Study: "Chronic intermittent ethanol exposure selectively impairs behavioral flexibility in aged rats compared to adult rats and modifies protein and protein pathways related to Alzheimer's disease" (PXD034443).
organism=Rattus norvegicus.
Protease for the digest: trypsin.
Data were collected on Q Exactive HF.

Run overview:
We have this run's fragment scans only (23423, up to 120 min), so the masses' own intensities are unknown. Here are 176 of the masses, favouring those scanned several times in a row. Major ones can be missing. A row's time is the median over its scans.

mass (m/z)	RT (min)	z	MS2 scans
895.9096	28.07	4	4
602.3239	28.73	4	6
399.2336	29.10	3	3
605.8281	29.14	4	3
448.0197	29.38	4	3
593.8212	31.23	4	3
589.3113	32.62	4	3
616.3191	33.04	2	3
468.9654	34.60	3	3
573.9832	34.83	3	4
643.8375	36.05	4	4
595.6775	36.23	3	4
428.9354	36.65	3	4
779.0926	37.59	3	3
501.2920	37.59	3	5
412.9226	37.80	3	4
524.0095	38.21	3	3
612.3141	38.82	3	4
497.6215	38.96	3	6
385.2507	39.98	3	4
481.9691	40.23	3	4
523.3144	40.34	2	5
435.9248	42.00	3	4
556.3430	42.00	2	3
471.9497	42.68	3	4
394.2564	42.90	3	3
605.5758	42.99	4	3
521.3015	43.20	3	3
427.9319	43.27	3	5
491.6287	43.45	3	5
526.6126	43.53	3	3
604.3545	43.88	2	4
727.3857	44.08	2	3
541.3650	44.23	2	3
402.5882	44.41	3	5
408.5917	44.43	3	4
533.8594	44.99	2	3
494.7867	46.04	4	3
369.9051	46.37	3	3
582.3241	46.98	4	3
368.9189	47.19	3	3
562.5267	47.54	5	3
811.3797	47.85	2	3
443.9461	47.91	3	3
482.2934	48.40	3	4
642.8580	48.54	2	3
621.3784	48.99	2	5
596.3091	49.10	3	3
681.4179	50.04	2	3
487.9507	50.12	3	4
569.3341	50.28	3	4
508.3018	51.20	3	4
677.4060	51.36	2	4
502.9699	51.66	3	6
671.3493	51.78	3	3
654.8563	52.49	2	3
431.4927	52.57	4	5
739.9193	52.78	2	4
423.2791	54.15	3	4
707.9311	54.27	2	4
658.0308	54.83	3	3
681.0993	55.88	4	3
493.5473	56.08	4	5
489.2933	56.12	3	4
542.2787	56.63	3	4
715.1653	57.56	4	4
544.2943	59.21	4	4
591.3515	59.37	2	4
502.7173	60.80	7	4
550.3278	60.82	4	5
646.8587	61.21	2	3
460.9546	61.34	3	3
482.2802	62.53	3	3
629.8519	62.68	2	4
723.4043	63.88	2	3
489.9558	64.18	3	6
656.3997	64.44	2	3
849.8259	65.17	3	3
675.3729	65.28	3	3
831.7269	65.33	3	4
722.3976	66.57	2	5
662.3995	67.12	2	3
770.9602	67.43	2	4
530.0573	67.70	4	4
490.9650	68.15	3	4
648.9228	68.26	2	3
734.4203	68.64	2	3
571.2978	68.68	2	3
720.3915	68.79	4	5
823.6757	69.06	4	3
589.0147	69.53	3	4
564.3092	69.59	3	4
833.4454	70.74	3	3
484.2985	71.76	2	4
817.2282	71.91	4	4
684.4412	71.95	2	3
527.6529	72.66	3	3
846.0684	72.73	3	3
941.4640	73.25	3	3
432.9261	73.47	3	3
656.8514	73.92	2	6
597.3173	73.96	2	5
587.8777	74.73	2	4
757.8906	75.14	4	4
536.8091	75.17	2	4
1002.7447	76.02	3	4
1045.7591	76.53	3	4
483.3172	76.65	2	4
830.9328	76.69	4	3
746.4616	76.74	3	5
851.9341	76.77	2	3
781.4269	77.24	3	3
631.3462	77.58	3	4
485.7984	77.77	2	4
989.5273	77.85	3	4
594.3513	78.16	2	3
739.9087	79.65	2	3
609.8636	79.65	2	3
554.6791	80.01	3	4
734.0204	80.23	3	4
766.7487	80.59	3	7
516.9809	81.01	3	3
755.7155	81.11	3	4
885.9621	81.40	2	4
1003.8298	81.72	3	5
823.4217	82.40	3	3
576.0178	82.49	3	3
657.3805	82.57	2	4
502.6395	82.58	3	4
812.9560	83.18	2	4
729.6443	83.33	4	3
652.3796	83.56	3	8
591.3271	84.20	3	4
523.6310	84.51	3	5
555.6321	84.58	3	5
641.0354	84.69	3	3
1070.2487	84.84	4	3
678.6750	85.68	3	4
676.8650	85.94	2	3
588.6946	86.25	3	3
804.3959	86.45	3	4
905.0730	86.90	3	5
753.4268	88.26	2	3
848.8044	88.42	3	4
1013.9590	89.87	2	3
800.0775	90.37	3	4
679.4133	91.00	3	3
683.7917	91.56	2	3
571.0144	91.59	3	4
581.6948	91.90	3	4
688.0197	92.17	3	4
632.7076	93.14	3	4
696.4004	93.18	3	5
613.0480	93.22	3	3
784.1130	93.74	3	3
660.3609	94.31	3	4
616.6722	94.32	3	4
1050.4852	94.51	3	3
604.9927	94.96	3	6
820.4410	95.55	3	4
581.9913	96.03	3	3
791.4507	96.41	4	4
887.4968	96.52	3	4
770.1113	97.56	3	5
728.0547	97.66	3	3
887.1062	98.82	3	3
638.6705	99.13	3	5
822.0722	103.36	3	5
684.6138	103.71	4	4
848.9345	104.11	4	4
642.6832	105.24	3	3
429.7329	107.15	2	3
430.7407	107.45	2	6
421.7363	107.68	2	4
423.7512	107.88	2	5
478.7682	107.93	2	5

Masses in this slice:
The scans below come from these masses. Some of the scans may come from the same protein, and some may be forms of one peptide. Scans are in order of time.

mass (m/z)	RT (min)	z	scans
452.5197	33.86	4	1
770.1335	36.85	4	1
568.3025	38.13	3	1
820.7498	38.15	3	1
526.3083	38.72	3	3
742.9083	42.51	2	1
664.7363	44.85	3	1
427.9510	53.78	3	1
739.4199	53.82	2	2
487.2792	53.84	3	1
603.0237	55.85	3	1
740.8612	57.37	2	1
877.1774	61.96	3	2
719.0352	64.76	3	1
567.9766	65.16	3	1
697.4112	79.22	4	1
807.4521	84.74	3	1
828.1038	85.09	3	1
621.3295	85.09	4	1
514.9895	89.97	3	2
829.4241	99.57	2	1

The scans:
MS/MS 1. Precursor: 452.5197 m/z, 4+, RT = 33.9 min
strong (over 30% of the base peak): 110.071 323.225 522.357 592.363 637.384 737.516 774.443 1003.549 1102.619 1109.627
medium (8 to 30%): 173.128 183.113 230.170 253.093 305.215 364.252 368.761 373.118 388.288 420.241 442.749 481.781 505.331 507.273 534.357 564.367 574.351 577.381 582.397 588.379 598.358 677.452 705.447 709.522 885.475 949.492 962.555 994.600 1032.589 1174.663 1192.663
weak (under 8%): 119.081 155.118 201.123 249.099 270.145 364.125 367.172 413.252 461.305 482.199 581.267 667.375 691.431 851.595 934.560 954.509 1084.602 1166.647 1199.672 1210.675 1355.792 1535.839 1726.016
Top hit: (+304.21)-LSSLVTQHDAK(+304.21)
Est. probability: 99%
Protein: Tyrosine--tRNA ligase, cytoplasmic (Yars1, Q4KM49)
Labelled peaks: 110.071 is imm. H | 305.215 is tag ion | 367.172 is TQH internal | 442.749 is y5-H2O^2+ | 482.199 is TQHD internal | 505.331 is b2 | 522.357 is y2 | 564.367 is a3 | 574.351 is b3-H2O | 592.363 is b3 | 637.384 is y3 | 677.452 is a4 | 705.447 is b4 | 774.443 is y4 | 885.475 is y5-NH3 | 1003.549 is y6 | 1084.602 is y7-H2O | 1102.619 is y7

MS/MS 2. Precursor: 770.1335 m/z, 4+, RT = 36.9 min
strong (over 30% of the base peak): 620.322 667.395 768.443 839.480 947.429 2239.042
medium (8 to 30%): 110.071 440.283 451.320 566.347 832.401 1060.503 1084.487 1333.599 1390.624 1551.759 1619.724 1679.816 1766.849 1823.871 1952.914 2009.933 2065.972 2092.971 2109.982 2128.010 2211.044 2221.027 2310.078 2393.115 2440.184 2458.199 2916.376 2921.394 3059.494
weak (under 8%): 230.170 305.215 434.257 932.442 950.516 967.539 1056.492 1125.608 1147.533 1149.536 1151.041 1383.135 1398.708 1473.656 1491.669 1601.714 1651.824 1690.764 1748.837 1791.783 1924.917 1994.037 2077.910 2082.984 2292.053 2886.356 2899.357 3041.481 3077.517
Top hit: unassigned

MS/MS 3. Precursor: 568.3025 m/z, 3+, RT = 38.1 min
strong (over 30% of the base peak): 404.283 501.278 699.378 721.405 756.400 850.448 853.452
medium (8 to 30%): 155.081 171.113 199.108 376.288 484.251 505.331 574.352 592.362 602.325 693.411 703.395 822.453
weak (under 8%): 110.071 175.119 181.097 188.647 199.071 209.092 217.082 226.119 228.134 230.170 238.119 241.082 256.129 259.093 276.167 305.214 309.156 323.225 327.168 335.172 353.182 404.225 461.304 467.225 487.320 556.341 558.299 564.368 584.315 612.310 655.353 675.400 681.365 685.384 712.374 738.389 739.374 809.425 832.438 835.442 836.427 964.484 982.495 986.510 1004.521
Top hit: (+304.21)-VTSEEPGPTPQTR
Est. probability: 99%
Protein: Enhancer trap locus 4 (Etl4, A0A8I6GEH8)
Labelled peaks: 155.081 is PG internal | 171.113 is PT-CO internal | 175.119 is y1 | 181.097 is PT-H2O internal | 199.071 is SE-H2O internal | 199.108 is PT internal | 217.082 is SE internal | 226.119 is PQ internal | 238.119 is GPT-H2O internal | 241.082 is EE-H2O internal | 256.129 is GPT internal | 259.093 is EE internal | 276.167 is y2 | 305.214 is tag ion | 309.156 is TPQ-H2O internal | 327.168 is TPQ internal | 353.182 is PGPT internal | 376.288 is a1 | 404.225 is y3 | 404.283 is b1 | 484.251 is y4-NH3 | 487.320 is b2-H2O | 501.278 is y4 | 505.331 is b2 | 564.368 is a3 | 574.352 is b3-H2O | 584.315 is y5-H2O | 592.362 is b3 | 602.325 is y5 | 681.365 is y6-H2O | 693.411 is a4 | 699.378 is y6 | 703.395 is b4-H2O | 721.405 is b4 | 738.389 is y7-H2O | 739.374 is y7-NH3 | 756.400 is y7 | 822.453 is a5 | 832.438 is b5-H2O | 835.442 is y8-H2O | 836.427 is y8-NH3 | 850.448 is b5 | 853.452 is y8 | 964.484 is y9-H2O | 982.495 is y9 | 986.510 is b7-H2O | 1004.521 is b7

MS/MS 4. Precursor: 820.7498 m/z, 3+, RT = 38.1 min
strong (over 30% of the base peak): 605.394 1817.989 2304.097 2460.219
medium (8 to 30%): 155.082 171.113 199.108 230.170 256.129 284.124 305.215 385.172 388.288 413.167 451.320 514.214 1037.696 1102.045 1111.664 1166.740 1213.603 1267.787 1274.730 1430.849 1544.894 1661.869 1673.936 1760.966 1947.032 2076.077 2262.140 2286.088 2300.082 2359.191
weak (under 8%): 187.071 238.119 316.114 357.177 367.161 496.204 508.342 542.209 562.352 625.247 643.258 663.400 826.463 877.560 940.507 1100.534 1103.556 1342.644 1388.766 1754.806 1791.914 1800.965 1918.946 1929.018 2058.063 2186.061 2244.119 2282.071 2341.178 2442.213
Top hit: TPGEEEGSENYTEK(+304.21)PGK(+304.21)
Est. probability: 99%
Protein: Calmin (Clmn, A0A8I5ZQ75)
Labelled peaks: 155.082 is PG internal | 171.113 is a2 | 187.071 is GE internal | 199.108 is b2 | 238.119 is b3-H2O | 256.129 is b3 | 284.124 is PGE internal | 305.215 is tag ion | 316.114 is GEE internal | 357.177 is a4 | 367.161 is b4-H2O | 385.172 is b4 | 413.167 is PGEE internal | 451.320 is y1 | 496.204 is b5-H2O | 508.342 is y2 | 514.214 is b5 | 542.209 is PGEEE internal | 562.352 is EK(+304.21) internal | 605.394 is y3 | 625.247 is b6-H2O | 643.258 is b6 | 663.400 is TEK(+304.21) internal | 826.463 is YTEK(+304.21) internal | 1037.696 is y4 | 1166.740 is y5 | 1267.787 is y6 | 1430.849 is y7 | 1544.894 is y8 | 1673.936 is y9 | 1760.966 is y10 | 1800.965 is y11-NH3 | 1817.989 is y11 | 1929.018 is y12-H2O | 1947.032 is y12 | 2058.063 is y13-H2O | 2076.077 is y13 | 2244.119 is y15-H2O | 2262.140 is y15 | 2341.178 is y16-H2O | 2359.191 is y16

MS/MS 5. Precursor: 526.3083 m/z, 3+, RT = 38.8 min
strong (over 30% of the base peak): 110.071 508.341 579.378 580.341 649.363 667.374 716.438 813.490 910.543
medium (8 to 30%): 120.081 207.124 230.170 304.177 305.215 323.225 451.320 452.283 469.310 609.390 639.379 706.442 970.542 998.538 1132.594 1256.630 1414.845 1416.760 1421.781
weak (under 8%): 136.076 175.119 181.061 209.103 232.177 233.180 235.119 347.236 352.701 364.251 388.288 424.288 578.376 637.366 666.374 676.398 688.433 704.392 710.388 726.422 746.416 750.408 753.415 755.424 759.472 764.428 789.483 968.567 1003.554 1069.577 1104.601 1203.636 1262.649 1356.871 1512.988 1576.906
Top hit: (+304.21)-FQSPPHAGK(+304.21)
Est. probability: 99%
Protein: Enhancer trap locus 4 (Etl4, A0A8I6GEH8)
Labelled peaks: 110.071 is imm. H | 120.081 is imm. F | 207.124 is PH-CO internal | 209.103 is HA internal | 235.119 is PH internal | 305.215 is tag ion | 424.288 is a1 | 451.320 is y1 | 452.283 is b1 | 508.341 is y2 | 579.378 is y3 | 580.341 is b2 | 639.379 is a3 | 649.363 is b3-H2O | 667.374 is b3 | 716.438 is y4 | 746.416 is b4-H2O | 764.428 is b4 | 813.490 is y5 | 910.543 is y6 | 970.542 is a6 | 998.538 is b6 | 1069.577 is b7 | 1576.906 is parent

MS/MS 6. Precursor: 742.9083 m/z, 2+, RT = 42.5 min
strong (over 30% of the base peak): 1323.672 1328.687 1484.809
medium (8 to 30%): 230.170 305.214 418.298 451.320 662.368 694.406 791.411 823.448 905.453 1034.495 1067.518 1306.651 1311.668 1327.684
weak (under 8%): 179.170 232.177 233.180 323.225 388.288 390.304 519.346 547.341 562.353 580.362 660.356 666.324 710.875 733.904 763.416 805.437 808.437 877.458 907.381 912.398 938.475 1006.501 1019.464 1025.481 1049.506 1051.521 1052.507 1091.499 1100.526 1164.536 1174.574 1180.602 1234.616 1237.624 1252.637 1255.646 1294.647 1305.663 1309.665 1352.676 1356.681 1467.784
Top hit: (+304.21)-LEDENEK(+304.21)
Est. probability: 99%
Protein: Adenylate cyclase type 1 (Adcy1, A0ABK0LB28)
Labelled peaks: 305.214 is tag ion | 390.304 is a1 | 418.298 is b1 | 451.320 is y1 | 519.346 is a2 | 547.341 is b2 | 562.353 is y2-H2O | 580.362 is y2 | 662.368 is b3 | 694.406 is y3 | 733.904 is parent-H2O^2+ | 763.416 is a4 | 791.411 is b4 | 805.437 is y4-H2O | 823.448 is y4 | 877.458 is a5 | 905.453 is b5 | 938.475 is y5 | 1006.501 is a6 | 1034.495 is b6 | 1049.506 is y6-H2O | 1067.518 is y6 | 1484.809 is parent

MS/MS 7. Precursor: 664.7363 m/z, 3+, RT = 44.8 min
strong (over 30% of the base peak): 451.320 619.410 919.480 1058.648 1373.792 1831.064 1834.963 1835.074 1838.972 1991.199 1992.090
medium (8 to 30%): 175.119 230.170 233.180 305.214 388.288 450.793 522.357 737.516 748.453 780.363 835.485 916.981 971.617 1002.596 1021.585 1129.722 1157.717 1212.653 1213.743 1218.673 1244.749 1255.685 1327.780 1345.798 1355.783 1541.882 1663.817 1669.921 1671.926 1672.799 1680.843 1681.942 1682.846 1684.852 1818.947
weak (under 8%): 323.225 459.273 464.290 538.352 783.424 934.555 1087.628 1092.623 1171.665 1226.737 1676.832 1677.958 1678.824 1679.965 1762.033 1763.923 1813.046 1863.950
Top hit: (+304.21)-K(+304.21)YASVSEPAK(+304.21)
Est. probability: 99%
Protein: Phospholipase A-2-activating protein (Plaa, P54319)
Labelled peaks: 305.214 is tag ion | 450.793 is b2^2+ | 451.320 is y1 | 522.357 is y2 | 619.410 is y3 | 737.516 is b1 | 748.453 is y4 | 835.485 is y5 | 934.555 is y6 | 971.617 is b3 | 1021.585 is y7 | 1058.648 is b4 | 1092.623 is y8 | 1129.722 is a5 | 1157.717 is b5 | 1226.737 is b6-H2O | 1244.749 is b6 | 1255.685 is y9 | 1345.798 is a7 | 1355.783 is b7-H2O | 1373.792 is b7 | 1541.882 is b9

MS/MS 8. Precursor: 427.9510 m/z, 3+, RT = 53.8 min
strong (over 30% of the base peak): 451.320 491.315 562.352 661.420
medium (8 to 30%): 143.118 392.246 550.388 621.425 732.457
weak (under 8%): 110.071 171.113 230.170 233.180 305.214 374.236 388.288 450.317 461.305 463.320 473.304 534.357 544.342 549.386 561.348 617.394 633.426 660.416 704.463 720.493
Top hit: (+304.21)-SVAVAVK(+304.21)
Est. probability: 99%
Protein: Calmin (Clmn, A0A8I5ZQ75)
Labelled peaks: 143.118 is VA-CO internal | 171.113 is VA internal | 305.214 is tag ion | 392.246 is b1 | 451.320 is y1 | 463.320 is a2 | 473.304 is b2-H2O | 491.315 is b2 | 534.357 is a3 | 544.342 is b3-H2O | 550.388 is y2 | 562.352 is b3 | 621.425 is y3 | 633.426 is a4 | 661.420 is b4 | 704.463 is a5 | 720.493 is y4 | 732.457 is b5

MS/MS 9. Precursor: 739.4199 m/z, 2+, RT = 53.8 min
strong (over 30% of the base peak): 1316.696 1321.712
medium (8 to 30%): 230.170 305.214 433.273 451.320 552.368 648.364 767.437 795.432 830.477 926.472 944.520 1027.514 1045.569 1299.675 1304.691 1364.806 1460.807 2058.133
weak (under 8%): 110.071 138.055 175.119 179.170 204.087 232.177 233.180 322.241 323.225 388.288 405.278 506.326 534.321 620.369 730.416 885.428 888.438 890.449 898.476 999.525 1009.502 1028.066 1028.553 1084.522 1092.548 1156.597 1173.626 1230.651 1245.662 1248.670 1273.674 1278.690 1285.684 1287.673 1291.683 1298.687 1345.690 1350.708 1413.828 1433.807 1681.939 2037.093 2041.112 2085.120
Top hit: (+304.21)-QTNFMTK(+304.21)
Est. probability: 99%
Protein: Tyrosine--tRNA ligase, cytoplasmic (Yars1, Q4KM49)
Labelled peaks: 305.214 is tag ion | 405.278 is a1 | 433.273 is b1 | 451.320 is y1 | 506.326 is a2 | 534.321 is b2 | 552.368 is y2 | 620.369 is a3 | 648.364 is b3 | 730.416 is parent-H2O^2+ | 767.437 is a4 | 795.432 is b4 | 830.477 is y4 | 898.476 is a5 | 926.472 is b5 | 944.520 is y5 | 999.525 is a6 | 1009.502 is b6-H2O | 1027.514 is b6 | 1045.569 is y6

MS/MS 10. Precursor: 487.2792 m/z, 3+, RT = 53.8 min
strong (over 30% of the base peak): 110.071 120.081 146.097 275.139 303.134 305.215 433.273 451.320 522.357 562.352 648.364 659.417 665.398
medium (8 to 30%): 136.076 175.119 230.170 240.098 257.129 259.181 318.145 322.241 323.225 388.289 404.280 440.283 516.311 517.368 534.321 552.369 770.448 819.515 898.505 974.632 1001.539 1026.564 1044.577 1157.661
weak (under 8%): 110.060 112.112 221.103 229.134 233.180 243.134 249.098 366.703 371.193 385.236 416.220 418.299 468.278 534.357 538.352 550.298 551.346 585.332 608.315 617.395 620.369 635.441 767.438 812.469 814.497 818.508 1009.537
Top hit: (+304.21)-QTNFMT(-18.01)K(+304.21)
Est. probability: 50%
Protein: Tyrosine--tRNA ligase, cytoplasmic (Yars1, Q4KM49), if the peptide is right
Labelled peaks: 120.081 is imm. F | 305.215 is tag ion | 433.273 is b1 | 451.320 is y1 | 516.311 is b2-H2O | 534.321 is b2 | 534.357 is y2 | 620.369 is a3 | 648.364 is b3 | 665.398 is y3 | 812.469 is y4 | 1009.537 is y6-H2O

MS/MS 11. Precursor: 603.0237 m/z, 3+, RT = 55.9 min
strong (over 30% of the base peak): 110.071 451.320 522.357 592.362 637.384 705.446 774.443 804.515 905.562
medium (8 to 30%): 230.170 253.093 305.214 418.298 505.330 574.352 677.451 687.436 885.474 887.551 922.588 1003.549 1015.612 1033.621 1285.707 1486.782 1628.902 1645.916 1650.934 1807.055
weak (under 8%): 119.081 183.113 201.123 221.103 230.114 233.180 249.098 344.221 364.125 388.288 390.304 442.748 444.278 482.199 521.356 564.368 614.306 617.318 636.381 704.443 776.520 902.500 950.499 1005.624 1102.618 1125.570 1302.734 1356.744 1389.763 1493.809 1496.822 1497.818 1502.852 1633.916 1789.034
Same neutral mass as scan 1, at another charge, but 22 min later. Recurring here: that scan's b2, b3, b4, y2, y3, y4, y6 and y7.
Top hit: (+304.21)-LSSLVTQHDAK(+304.21)
Est. probability: 99%
Protein: Tyrosine--tRNA ligase, cytoplasmic (Yars1, Q4KM49)
Labelled peaks: 110.071 is imm. H | 183.113 is SL-H2O internal | 201.123 is SL internal | 230.114 is TQ internal | 253.093 is HD internal | 305.214 is tag ion | 390.304 is a1 | 418.298 is b1 | 442.748 is y5-H2O^2+ | 451.320 is y1 | 482.199 is TQHD internal | 505.330 is b2 | 522.357 is y2 | 564.368 is a3 | 574.352 is b3-H2O | 592.362 is b3 | 637.384 is y3 | 677.451 is a4 | 687.436 is b4-H2O | 705.446 is b4 | 774.443 is y4 | 776.520 is a5 | 804.515 is b5 | 885.474 is y5-NH3 | 887.551 is b6-H2O | 902.500 is y5 | 905.562 is b6 | 1003.549 is y6 | 1005.624 is a7 | 1015.612 is b7-H2O | 1033.621 is b7 | 1102.618 is y7 | 1285.707 is b9 | 1302.734 is y9 | 1356.744 is b10 | 1389.763 is y10 | 1807.055 is parent

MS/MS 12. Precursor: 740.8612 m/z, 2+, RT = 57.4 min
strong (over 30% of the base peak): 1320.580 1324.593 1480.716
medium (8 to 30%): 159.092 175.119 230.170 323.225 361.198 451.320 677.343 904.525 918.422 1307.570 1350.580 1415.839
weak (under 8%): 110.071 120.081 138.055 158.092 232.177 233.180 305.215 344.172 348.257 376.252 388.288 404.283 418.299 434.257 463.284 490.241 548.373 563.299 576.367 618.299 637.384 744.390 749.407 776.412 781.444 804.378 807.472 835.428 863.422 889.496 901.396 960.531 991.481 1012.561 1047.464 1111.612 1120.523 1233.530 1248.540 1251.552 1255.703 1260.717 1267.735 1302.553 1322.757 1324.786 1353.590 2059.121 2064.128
Top hit: (+304.21)-EENWQEWR
Est. probability: 99%
Protein: G kinase-anchoring protein 1 (Gkap1, Q5XIG5)
Labelled peaks: 158.092 is y1-NH3 | 159.092 is imm. W | 175.119 is y1 | 305.215 is tag ion | 344.172 is y2-NH3 | 361.198 is y2 | 434.257 is b1 | 490.241 is y3 | 563.299 is b2 | 618.299 is y4 | 677.343 is b3 | 804.378 is y5 | 835.428 is a4 | 863.422 is b4 | 901.396 is y6-NH3 | 918.422 is y6 | 991.481 is b5 | 1047.464 is y7 | 1120.523 is b6 | 1480.716 is parent
Another precursor seems to contribute: (+304.21)-VEQDLAM(+15.99)GTDAEGEK(+304.21) (3+), giving 451.320 is y1 | 637.384 is y3 | 776.412 is b4 | 889.496 is b5 | 960.531 is b6

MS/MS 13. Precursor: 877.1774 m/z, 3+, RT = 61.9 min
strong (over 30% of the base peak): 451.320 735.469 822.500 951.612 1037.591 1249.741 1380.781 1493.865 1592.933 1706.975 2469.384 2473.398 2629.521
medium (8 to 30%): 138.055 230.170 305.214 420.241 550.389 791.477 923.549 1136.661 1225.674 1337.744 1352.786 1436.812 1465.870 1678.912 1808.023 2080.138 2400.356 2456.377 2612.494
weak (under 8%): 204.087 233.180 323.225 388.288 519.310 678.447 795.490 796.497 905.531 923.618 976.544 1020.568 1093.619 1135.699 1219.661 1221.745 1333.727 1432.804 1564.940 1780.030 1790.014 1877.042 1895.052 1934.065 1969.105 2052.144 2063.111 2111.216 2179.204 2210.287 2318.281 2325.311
Top hit: (+304.21)-DVK(+304.21)PSNMLVNTSGQVK(+304.21)
Est. probability: 99%
Protein: Dual specificity mitogen-activated protein kinase kinase 5 (Map2k5, Q62862)
Labelled peaks: 305.214 is tag ion | 420.241 is b1 | 451.320 is y1 | 519.310 is b2 | 550.389 is y2 | 678.447 is y3 | 735.469 is y4 | 822.500 is y5 | 905.531 is y6-H2O | 923.549 is y6 | 923.618 is a3 | 951.612 is b3 | 976.544 is b13^2+ | 1020.568 is y7-NH3 | 1037.591 is y7 | 1135.699 is b5 | 1136.661 is y8 | 1221.745 is a6 | 1249.741 is b6 | 1352.786 is a7 | 1380.781 is b7 | 1465.870 is a8 | 1493.865 is b8 | 1564.940 is a9 | 1592.933 is b9 | 1678.912 is y13 | 1706.975 is b10 | 1780.030 is a11 | 1790.014 is b11-H2O | 1808.023 is b11 | 1877.042 is b12-H2O | 1895.052 is b12 | 1934.065 is b13-H2O | 2052.144 is a14 | 2063.111 is b14-NH3 | 2080.138 is b14 | 2111.216 is y14 | 2179.204 is b15 | 2210.287 is y15 | 2629.521 is parent

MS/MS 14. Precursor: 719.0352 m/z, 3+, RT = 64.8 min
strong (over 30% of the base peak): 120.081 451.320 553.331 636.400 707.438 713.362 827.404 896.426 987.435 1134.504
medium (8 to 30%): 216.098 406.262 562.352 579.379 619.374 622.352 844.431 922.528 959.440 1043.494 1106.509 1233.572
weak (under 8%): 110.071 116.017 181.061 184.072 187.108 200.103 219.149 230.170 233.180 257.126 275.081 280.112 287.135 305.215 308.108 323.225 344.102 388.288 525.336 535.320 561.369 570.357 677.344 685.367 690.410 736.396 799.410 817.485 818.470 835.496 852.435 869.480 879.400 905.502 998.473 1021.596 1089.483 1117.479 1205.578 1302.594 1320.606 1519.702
Top hit: (+304.21)-TFC(+57.02)NC(+57.02)FVSQAGQK(+304.21)
Est. probability: 99%
Protein: Phospholipase A-2-activating protein (Plaa, P54319)
Labelled peaks: 120.081 is imm. F | 187.108 is VS internal | 200.103 is QA internal | 216.098 is SQ internal | 257.126 is QAG internal | 275.081 is C(+57.02)N internal | 280.112 is FC(+57.02)-CO internal | 287.135 is SQA internal | 305.215 is tag ion | 308.108 is FC(+57.02) internal | 406.262 is b1 | 451.320 is y1 | 525.336 is a2 | 535.320 is b2-H2O | 553.331 is b2 | 561.369 is y2-H2O | 562.352 is y2-NH3 | 579.379 is y2 | 619.374 is y3-NH3 | 636.400 is y3 | 685.367 is a3 | 690.410 is y4-NH3 | 707.438 is y4 | 713.362 is b3 | 799.410 is a4 | 818.470 is y5-NH3 | 827.404 is b4 | 835.496 is y5 | 905.502 is y6-NH3 | 922.528 is y6 | 959.440 is a5 | 987.435 is b5 | 1021.596 is y7 | 1106.509 is a6 | 1117.479 is b6-NH3 | 1134.504 is b6 | 1205.578 is a7 | 1233.572 is b7 | 1302.594 is b8-H2O | 1320.606 is b8 | 1519.702 is b10

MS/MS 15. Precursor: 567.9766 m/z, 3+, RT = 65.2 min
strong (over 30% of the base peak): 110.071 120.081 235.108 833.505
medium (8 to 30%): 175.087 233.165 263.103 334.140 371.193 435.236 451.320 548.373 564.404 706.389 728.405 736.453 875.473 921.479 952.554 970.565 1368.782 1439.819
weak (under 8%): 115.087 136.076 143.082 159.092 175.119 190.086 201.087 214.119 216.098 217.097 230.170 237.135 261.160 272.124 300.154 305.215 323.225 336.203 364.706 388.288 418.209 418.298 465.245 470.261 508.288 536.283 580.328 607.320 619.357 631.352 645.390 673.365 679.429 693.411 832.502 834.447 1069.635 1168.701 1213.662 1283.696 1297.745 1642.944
Top hit: DFAAEVVHPGDLK(+304.21)
Est. probability: 99%
Protein: Tyrosine--tRNA ligase, cytoplasmic (Yars1, Q4KM49)
Labelled peaks: 110.071 is imm. H | 115.087 is AA-CO internal | 120.081 is imm. F | 143.082 is AA internal | 201.087 is AE internal | 235.108 is a2 | 237.135 is VH internal | 263.103 is b2 | 272.124 is AAE internal | 300.154 is AEV internal | 305.215 is tag ion | 334.140 is b3 | 336.203 is VVH internal | 371.193 is AAEV internal | 451.320 is y1 | 465.245 is EVVH internal | 564.404 is y2 | 679.429 is y3 | 736.453 is y4 | 833.505 is y5 | 952.554 is y6-H2O | 970.565 is y6 | 1069.635 is y7 | 1168.701 is y8 | 1297.745 is y9 | 1368.782 is y10 | 1439.819 is y11

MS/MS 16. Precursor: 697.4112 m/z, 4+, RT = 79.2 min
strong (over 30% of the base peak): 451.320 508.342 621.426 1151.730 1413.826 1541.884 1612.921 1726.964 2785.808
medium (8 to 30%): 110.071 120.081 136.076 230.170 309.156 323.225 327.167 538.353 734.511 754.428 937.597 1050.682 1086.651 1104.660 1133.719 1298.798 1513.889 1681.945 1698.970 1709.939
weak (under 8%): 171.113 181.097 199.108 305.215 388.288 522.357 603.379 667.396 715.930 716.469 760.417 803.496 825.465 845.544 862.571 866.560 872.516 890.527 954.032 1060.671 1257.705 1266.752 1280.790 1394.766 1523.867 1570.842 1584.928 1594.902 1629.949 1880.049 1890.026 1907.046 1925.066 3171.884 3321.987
Top hit: (+304.21)-K(+304.21)EALTFDQANPTQILGK(+304.21)
Est. probability: 99%
Protein: Phospholipase A-2-activating protein (Plaa, P54319)
Labelled peaks: 120.081 is imm. F | 171.113 is LG internal | 181.097 is PT-H2O internal | 199.108 is PT internal | 305.215 is tag ion | 309.156 is PTQ-H2O internal | 327.167 is PTQ internal | 451.320 is y1 | 508.342 is y2 | 621.426 is y3 | 734.511 is y4 | 845.544 is y5-NH3 | 862.571 is y5 | 866.560 is b2 | 937.597 is b3 | 954.032 is b12-H2O^2+ | 1050.682 is b4 | 1060.671 is y7 | 1133.719 is b5-H2O | 1151.730 is b5 | 1280.790 is b6-H2O | 1298.798 is b6 | 1413.826 is b7 | 1513.889 is a8 | 1523.867 is b8-H2O | 1541.884 is b8 | 1584.928 is a9 | 1594.902 is b9-H2O | 1612.921 is b9 | 1698.970 is a10 | 1709.939 is b10-NH3 | 1726.964 is b10 | 1907.046 is b12-H2O | 1925.066 is b12

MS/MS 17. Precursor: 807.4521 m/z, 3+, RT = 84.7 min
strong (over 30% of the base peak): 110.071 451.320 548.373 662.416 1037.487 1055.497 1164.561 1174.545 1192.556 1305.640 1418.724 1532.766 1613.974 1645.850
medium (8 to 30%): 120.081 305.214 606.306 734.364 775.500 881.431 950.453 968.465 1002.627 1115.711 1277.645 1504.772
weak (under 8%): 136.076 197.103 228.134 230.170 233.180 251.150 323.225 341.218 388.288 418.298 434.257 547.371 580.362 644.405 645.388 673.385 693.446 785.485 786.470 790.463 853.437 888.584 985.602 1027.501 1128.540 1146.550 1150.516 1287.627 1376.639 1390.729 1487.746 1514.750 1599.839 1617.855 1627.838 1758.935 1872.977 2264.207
Top hit: (+304.21)-EGDQFSSHLINLLNPK(+304.21)
Est. probability: 99%
Protein: Phospholipase A-2-activating protein (Plaa, P54319)
Labelled peaks: 110.071 is imm. H | 120.081 is imm. F | 228.134 is IN internal | 251.150 is HL internal | 305.214 is tag ion | 341.218 is LIN internal | 434.257 is b1 | 451.320 is y1 | 548.373 is y2 | 606.306 is b3 | 644.405 is y3-H2O | 645.388 is y3-NH3 | 662.416 is y3 | 734.364 is b4 | 775.500 is y4 | 853.437 is a5 | 881.431 is b5 | 888.584 is y5 | 950.453 is b6-H2O | 968.465 is b6 | 985.602 is y6-NH3 | 1002.627 is y6 | 1027.501 is a7 | 1037.487 is b7-H2O | 1055.497 is b7 | 1115.711 is y7 | 1164.561 is a8 | 1174.545 is b8-H2O | 1192.556 is b8 | 1277.645 is a9 | 1287.627 is b9-H2O | 1305.640 is b9 | 1390.729 is a10 | 1418.724 is b10 | 1504.772 is a11 | 1514.750 is b11-H2O | 1532.766 is b11 | 1617.855 is a12 | 1627.838 is b12-H2O | 1645.850 is b12 | 1758.935 is b13 | 1872.977 is b14

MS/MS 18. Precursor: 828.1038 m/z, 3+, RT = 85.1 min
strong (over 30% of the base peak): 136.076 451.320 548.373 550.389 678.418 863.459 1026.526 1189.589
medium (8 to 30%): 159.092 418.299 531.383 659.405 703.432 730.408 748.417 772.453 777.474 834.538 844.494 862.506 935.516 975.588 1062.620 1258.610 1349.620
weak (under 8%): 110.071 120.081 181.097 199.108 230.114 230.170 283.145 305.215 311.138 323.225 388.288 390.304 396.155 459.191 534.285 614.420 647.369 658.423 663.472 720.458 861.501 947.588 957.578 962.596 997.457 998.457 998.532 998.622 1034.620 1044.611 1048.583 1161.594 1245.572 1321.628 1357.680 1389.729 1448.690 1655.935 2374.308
Top hit: (+304.21)-ILGDC(+57.02)YYC(+57.02)VSGLTQPK(+304.21)
Est. probability: 99%
Protein: Adenylate cyclase type 1 (Adcy1, A0ABK0LB28)
Labelled peaks: 136.076 is imm. Y | 230.114 is TQ internal | 305.215 is tag ion | 390.304 is a1 | 418.299 is b1 | 451.320 is y1 | 531.383 is b2 | 548.373 is y2 | 658.423 is y3-H2O | 659.405 is y3-NH3 | 703.432 is b4 | 777.474 is y4 | 863.459 is b5 | 947.588 is y6 | 998.532 is a6 | 1026.526 is b6 | 1034.620 is y7 | 1161.594 is a7 | 1189.589 is b7 | 1321.628 is a8 | 1349.620 is b8 | 1448.690 is b9

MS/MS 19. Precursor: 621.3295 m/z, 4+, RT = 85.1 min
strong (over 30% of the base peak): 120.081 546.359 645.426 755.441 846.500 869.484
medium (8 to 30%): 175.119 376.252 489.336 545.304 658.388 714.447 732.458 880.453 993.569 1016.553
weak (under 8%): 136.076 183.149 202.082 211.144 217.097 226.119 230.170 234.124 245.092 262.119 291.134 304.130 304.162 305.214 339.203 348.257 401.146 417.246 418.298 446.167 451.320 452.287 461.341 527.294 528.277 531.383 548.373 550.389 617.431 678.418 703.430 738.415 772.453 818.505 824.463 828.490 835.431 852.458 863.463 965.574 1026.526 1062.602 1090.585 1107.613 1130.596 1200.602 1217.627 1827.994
The same neutral mass as scan 18, in a different charge state and at about the same time. Recurring here: that scan's b1, b2, b4, b5, b6, y1 and y2.
Top hit: (+304.21)-ILGDC(+57.02)YYC(+57.02)VSGLTQPK(+304.21)
Est. probability: 90%
Protein: Adenylate cyclase type 1 (Adcy1, A0ABK0LB28)
Labelled peaks: 136.076 is imm. Y | 305.214 is tag ion | 418.298 is b1 | 451.320 is y1 | 531.383 is b2 | 548.373 is y2 | 703.430 is b4 | 863.463 is b5 | 1026.526 is b6
Another precursor seems to contribute: (+304.21)-AIGVSNFNPLQIER (3+), giving 175.119 is y1 | 304.162 is y2 | 417.246 is y3 | 489.336 is b2 | 545.304 is y4 | 546.359 is b3 | 645.426 is b4 | 658.388 is y5 | 732.458 is b5 | 755.441 is y6 | 846.500 is b6 | 869.484 is y7 | 993.569 is b7 | 1016.553 is y8 | 1107.613 is b8 | 1130.596 is y9 | 1217.627 is y10

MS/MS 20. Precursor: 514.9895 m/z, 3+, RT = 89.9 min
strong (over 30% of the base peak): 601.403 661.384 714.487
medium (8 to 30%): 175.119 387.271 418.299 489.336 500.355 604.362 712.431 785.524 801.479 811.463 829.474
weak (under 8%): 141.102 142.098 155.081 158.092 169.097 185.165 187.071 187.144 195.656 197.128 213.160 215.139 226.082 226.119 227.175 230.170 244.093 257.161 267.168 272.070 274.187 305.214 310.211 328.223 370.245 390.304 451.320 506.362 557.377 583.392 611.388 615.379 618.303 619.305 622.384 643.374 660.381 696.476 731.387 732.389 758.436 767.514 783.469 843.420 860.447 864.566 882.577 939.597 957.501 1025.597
Top hit: (+304.21)-IADGPALTLLVR
Est. probability: 99%
Protein: Ubiquitin-protein ligase E3C (Ube3c, D3ZHB7)
Labelled peaks: 141.102 is PA-CO internal | 155.081 is GP internal | 158.092 is y1-NH3 | 169.097 is PA internal | 175.119 is y1 | 185.165 is LV-CO internal | 187.071 is AD internal | 187.144 is LT-CO internal | 197.128 is LT-H2O internal | 213.160 is LV internal | 215.139 is LT internal | 226.119 is GPA internal | 227.175 is LL internal | 244.093 is ADG internal | 257.161 is y2-NH3 | 274.187 is y2 | 305.214 is tag ion | 310.211 is LTL-H2O internal | 328.223 is LTL internal | 370.245 is y3-NH3 | 387.271 is y3 | 390.304 is a1 | 418.299 is b1 | 489.336 is b2 | 500.355 is y4 | 583.392 is y5-H2O | 601.403 is y5 | 604.362 is b3 | 643.374 is b4-H2O | 661.384 is b4 | 696.476 is y6-H2O | 714.487 is y6 | 758.436 is b5 | 767.514 is y7-H2O | 785.524 is y7 | 801.479 is a6 | 811.463 is b6-H2O | 829.474 is b6 | 864.566 is y8-H2O | 882.577 is y8 | 939.597 is y9 | 1025.597 is b8-H2O

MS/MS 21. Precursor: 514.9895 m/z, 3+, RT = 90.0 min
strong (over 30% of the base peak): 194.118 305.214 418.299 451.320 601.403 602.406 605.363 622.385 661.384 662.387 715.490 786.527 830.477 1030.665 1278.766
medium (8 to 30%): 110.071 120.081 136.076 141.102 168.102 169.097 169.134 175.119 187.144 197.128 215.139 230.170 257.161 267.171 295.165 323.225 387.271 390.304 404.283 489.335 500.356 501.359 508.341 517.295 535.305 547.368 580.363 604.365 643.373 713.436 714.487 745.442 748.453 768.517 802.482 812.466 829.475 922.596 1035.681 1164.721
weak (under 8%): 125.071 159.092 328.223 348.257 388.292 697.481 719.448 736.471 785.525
The same precursor as scan 20 and at about the same time. Recurring here: that scan's b4, b6, y1, y3, y4, y5, y6 and y7.
Top hit: (+304.21)-IADGPALTLLVR
Est. probability: 99%
Protein: Ubiquitin-protein ligase E3C (Ube3c, D3ZHB7)
Labelled peaks: 175.119 is y1 | 257.161 is y2-NH3 | 305.214 is tag ion | 328.223 is LTL internal | 387.271 is y3 | 390.304 is a1 | 418.299 is b1 | 489.335 is b2 | 500.356 is y4 | 601.403 is y5 | 604.365 is b3 | 643.373 is b4-H2O | 661.384 is b4 | 714.487 is y6 | 785.525 is y7 | 829.475 is b6

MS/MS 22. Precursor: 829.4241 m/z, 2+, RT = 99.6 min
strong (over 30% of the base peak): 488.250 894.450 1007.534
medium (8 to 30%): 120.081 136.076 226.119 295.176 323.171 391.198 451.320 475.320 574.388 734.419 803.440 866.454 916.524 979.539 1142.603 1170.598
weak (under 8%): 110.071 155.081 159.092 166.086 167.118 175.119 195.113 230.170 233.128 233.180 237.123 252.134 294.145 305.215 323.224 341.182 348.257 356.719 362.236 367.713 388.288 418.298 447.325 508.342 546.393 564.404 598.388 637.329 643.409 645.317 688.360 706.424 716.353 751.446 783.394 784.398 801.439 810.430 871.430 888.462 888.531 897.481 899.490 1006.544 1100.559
Top hit: (+304.21)-GLVC(+57.02)C(+57.02)LYPPGAF
Est. probability: 99%
Protein: Phospholipase A-2-activating protein (Plaa, P54319)
Labelled peaks: 120.081 is imm. F | 136.076 is imm. Y | 155.081 is PG internal | 166.086 is y1 | 167.118 is PP-CO internal | 195.113 is PP internal | 226.119 is PGA internal | 237.123 is y2 | 252.134 is PPG internal | 294.145 is y3 | 305.215 is tag ion | 323.171 is PPGA internal | 362.236 is b1 | 391.198 is y4 | 447.325 is a2 | 475.320 is b2 | 488.250 is y5 | 546.393 is a3 | 574.388 is b3 | 706.424 is a4 | 734.419 is b4 | 866.454 is a5 | 894.450 is b5 | 979.539 is a6 | 1007.534 is b6 | 1142.603 is a7 | 1170.598 is b7

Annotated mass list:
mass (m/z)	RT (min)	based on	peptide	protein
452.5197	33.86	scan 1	(+304.21)-LSSLVTQHDAK(+304.21)	Yars1
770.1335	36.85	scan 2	no label	-
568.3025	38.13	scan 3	(+304.21)-VTSEEPGPTPQTR	Etl4
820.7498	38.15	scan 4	TPGEEEGSENYTEK(+304.21)PGK(+304.21)	Clmn
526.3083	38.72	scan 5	(+304.21)-FQSPPHAGK(+304.21)	Etl4
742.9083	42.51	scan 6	(+304.21)-LEDENEK(+304.21)	Adcy1
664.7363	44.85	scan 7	(+304.21)-K(+304.21)YASVSEPAK(+304.21)	Plaa
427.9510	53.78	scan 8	(+304.21)-SVAVAVK(+304.21)	Clmn
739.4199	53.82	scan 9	(+304.21)-QTNFMTK(+304.21)	Yars1
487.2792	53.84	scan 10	(+304.21)-QTNFMT(-18.01)K(+304.21) (only a guess)	Yars1, if the peptide is right
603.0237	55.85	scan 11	(+304.21)-LSSLVTQHDAK(+304.21)	Yars1
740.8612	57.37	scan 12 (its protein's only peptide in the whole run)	(+304.21)-EENWQEWR	Gkap1 (rests on one peptide)
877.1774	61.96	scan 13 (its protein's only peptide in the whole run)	(+304.21)-DVK(+304.21)PSNMLVNTSGQVK(+304.21)	Map2k5 (rests on one peptide)
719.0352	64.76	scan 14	(+304.21)-TFC(+57.02)NC(+57.02)FVSQAGQK(+304.21)	Plaa
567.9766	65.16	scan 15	DFAAEVVHPGDLK(+304.21)	Yars1
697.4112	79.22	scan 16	(+304.21)-K(+304.21)EALTFDQANPTQILGK(+304.21)	Plaa
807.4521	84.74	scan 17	(+304.21)-EGDQFSSHLINLLNPK(+304.21)	Plaa
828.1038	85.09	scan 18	(+304.21)-ILGDC(+57.02)YYC(+57.02)VSGLTQPK(+304.21)	Adcy1
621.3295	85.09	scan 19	(+304.21)-ILGDC(+57.02)YYC(+57.02)VSGLTQPK(+304.21)	Adcy1
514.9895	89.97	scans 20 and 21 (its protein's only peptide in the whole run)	(+304.21)-IADGPALTLLVR	Ube3c (rests on one peptide)
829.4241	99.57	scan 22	(+304.21)-GLVC(+57.02)C(+57.02)LYPPGAF	Plaa

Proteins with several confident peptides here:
- Scans 1, 9, 11 and 15: 3 peptides of Tyrosine--tRNA ligase, cytoplasmic (Yars1, Q4KM49). These scans cover residues 136-146, 298-310 and 507-513 of its 528 residues. Scan 10 may belong here too.
- Scans 3 and 5: 2 peptides of Enhancer trap locus 4 (Etl4, A0A8I6GEH8). These scans cover residues 1137-1149 and 1913-1921 of its 1992 residues.
- Scans 4 and 8: 2 peptides of Calmin (Clmn, A0A8I5ZQ75). These scans cover residues 178-184 and 599-615 of its 1079 residues.
- Scans 6, 18 and 19: 2 peptides of Adenylate cyclase type 1 (Adcy1, A0ABK0LB28). These scans cover residues 255-261 and 348-363 of its 1119 residues.
- Scans 7, 14, 16, 17 and 22: 5 peptides of Phospholipase A-2-activating protein (Plaa, P54319). These scans cover residues 23-34, 538-554, 635-650, 662-674 and 774-783 of its 795 residues.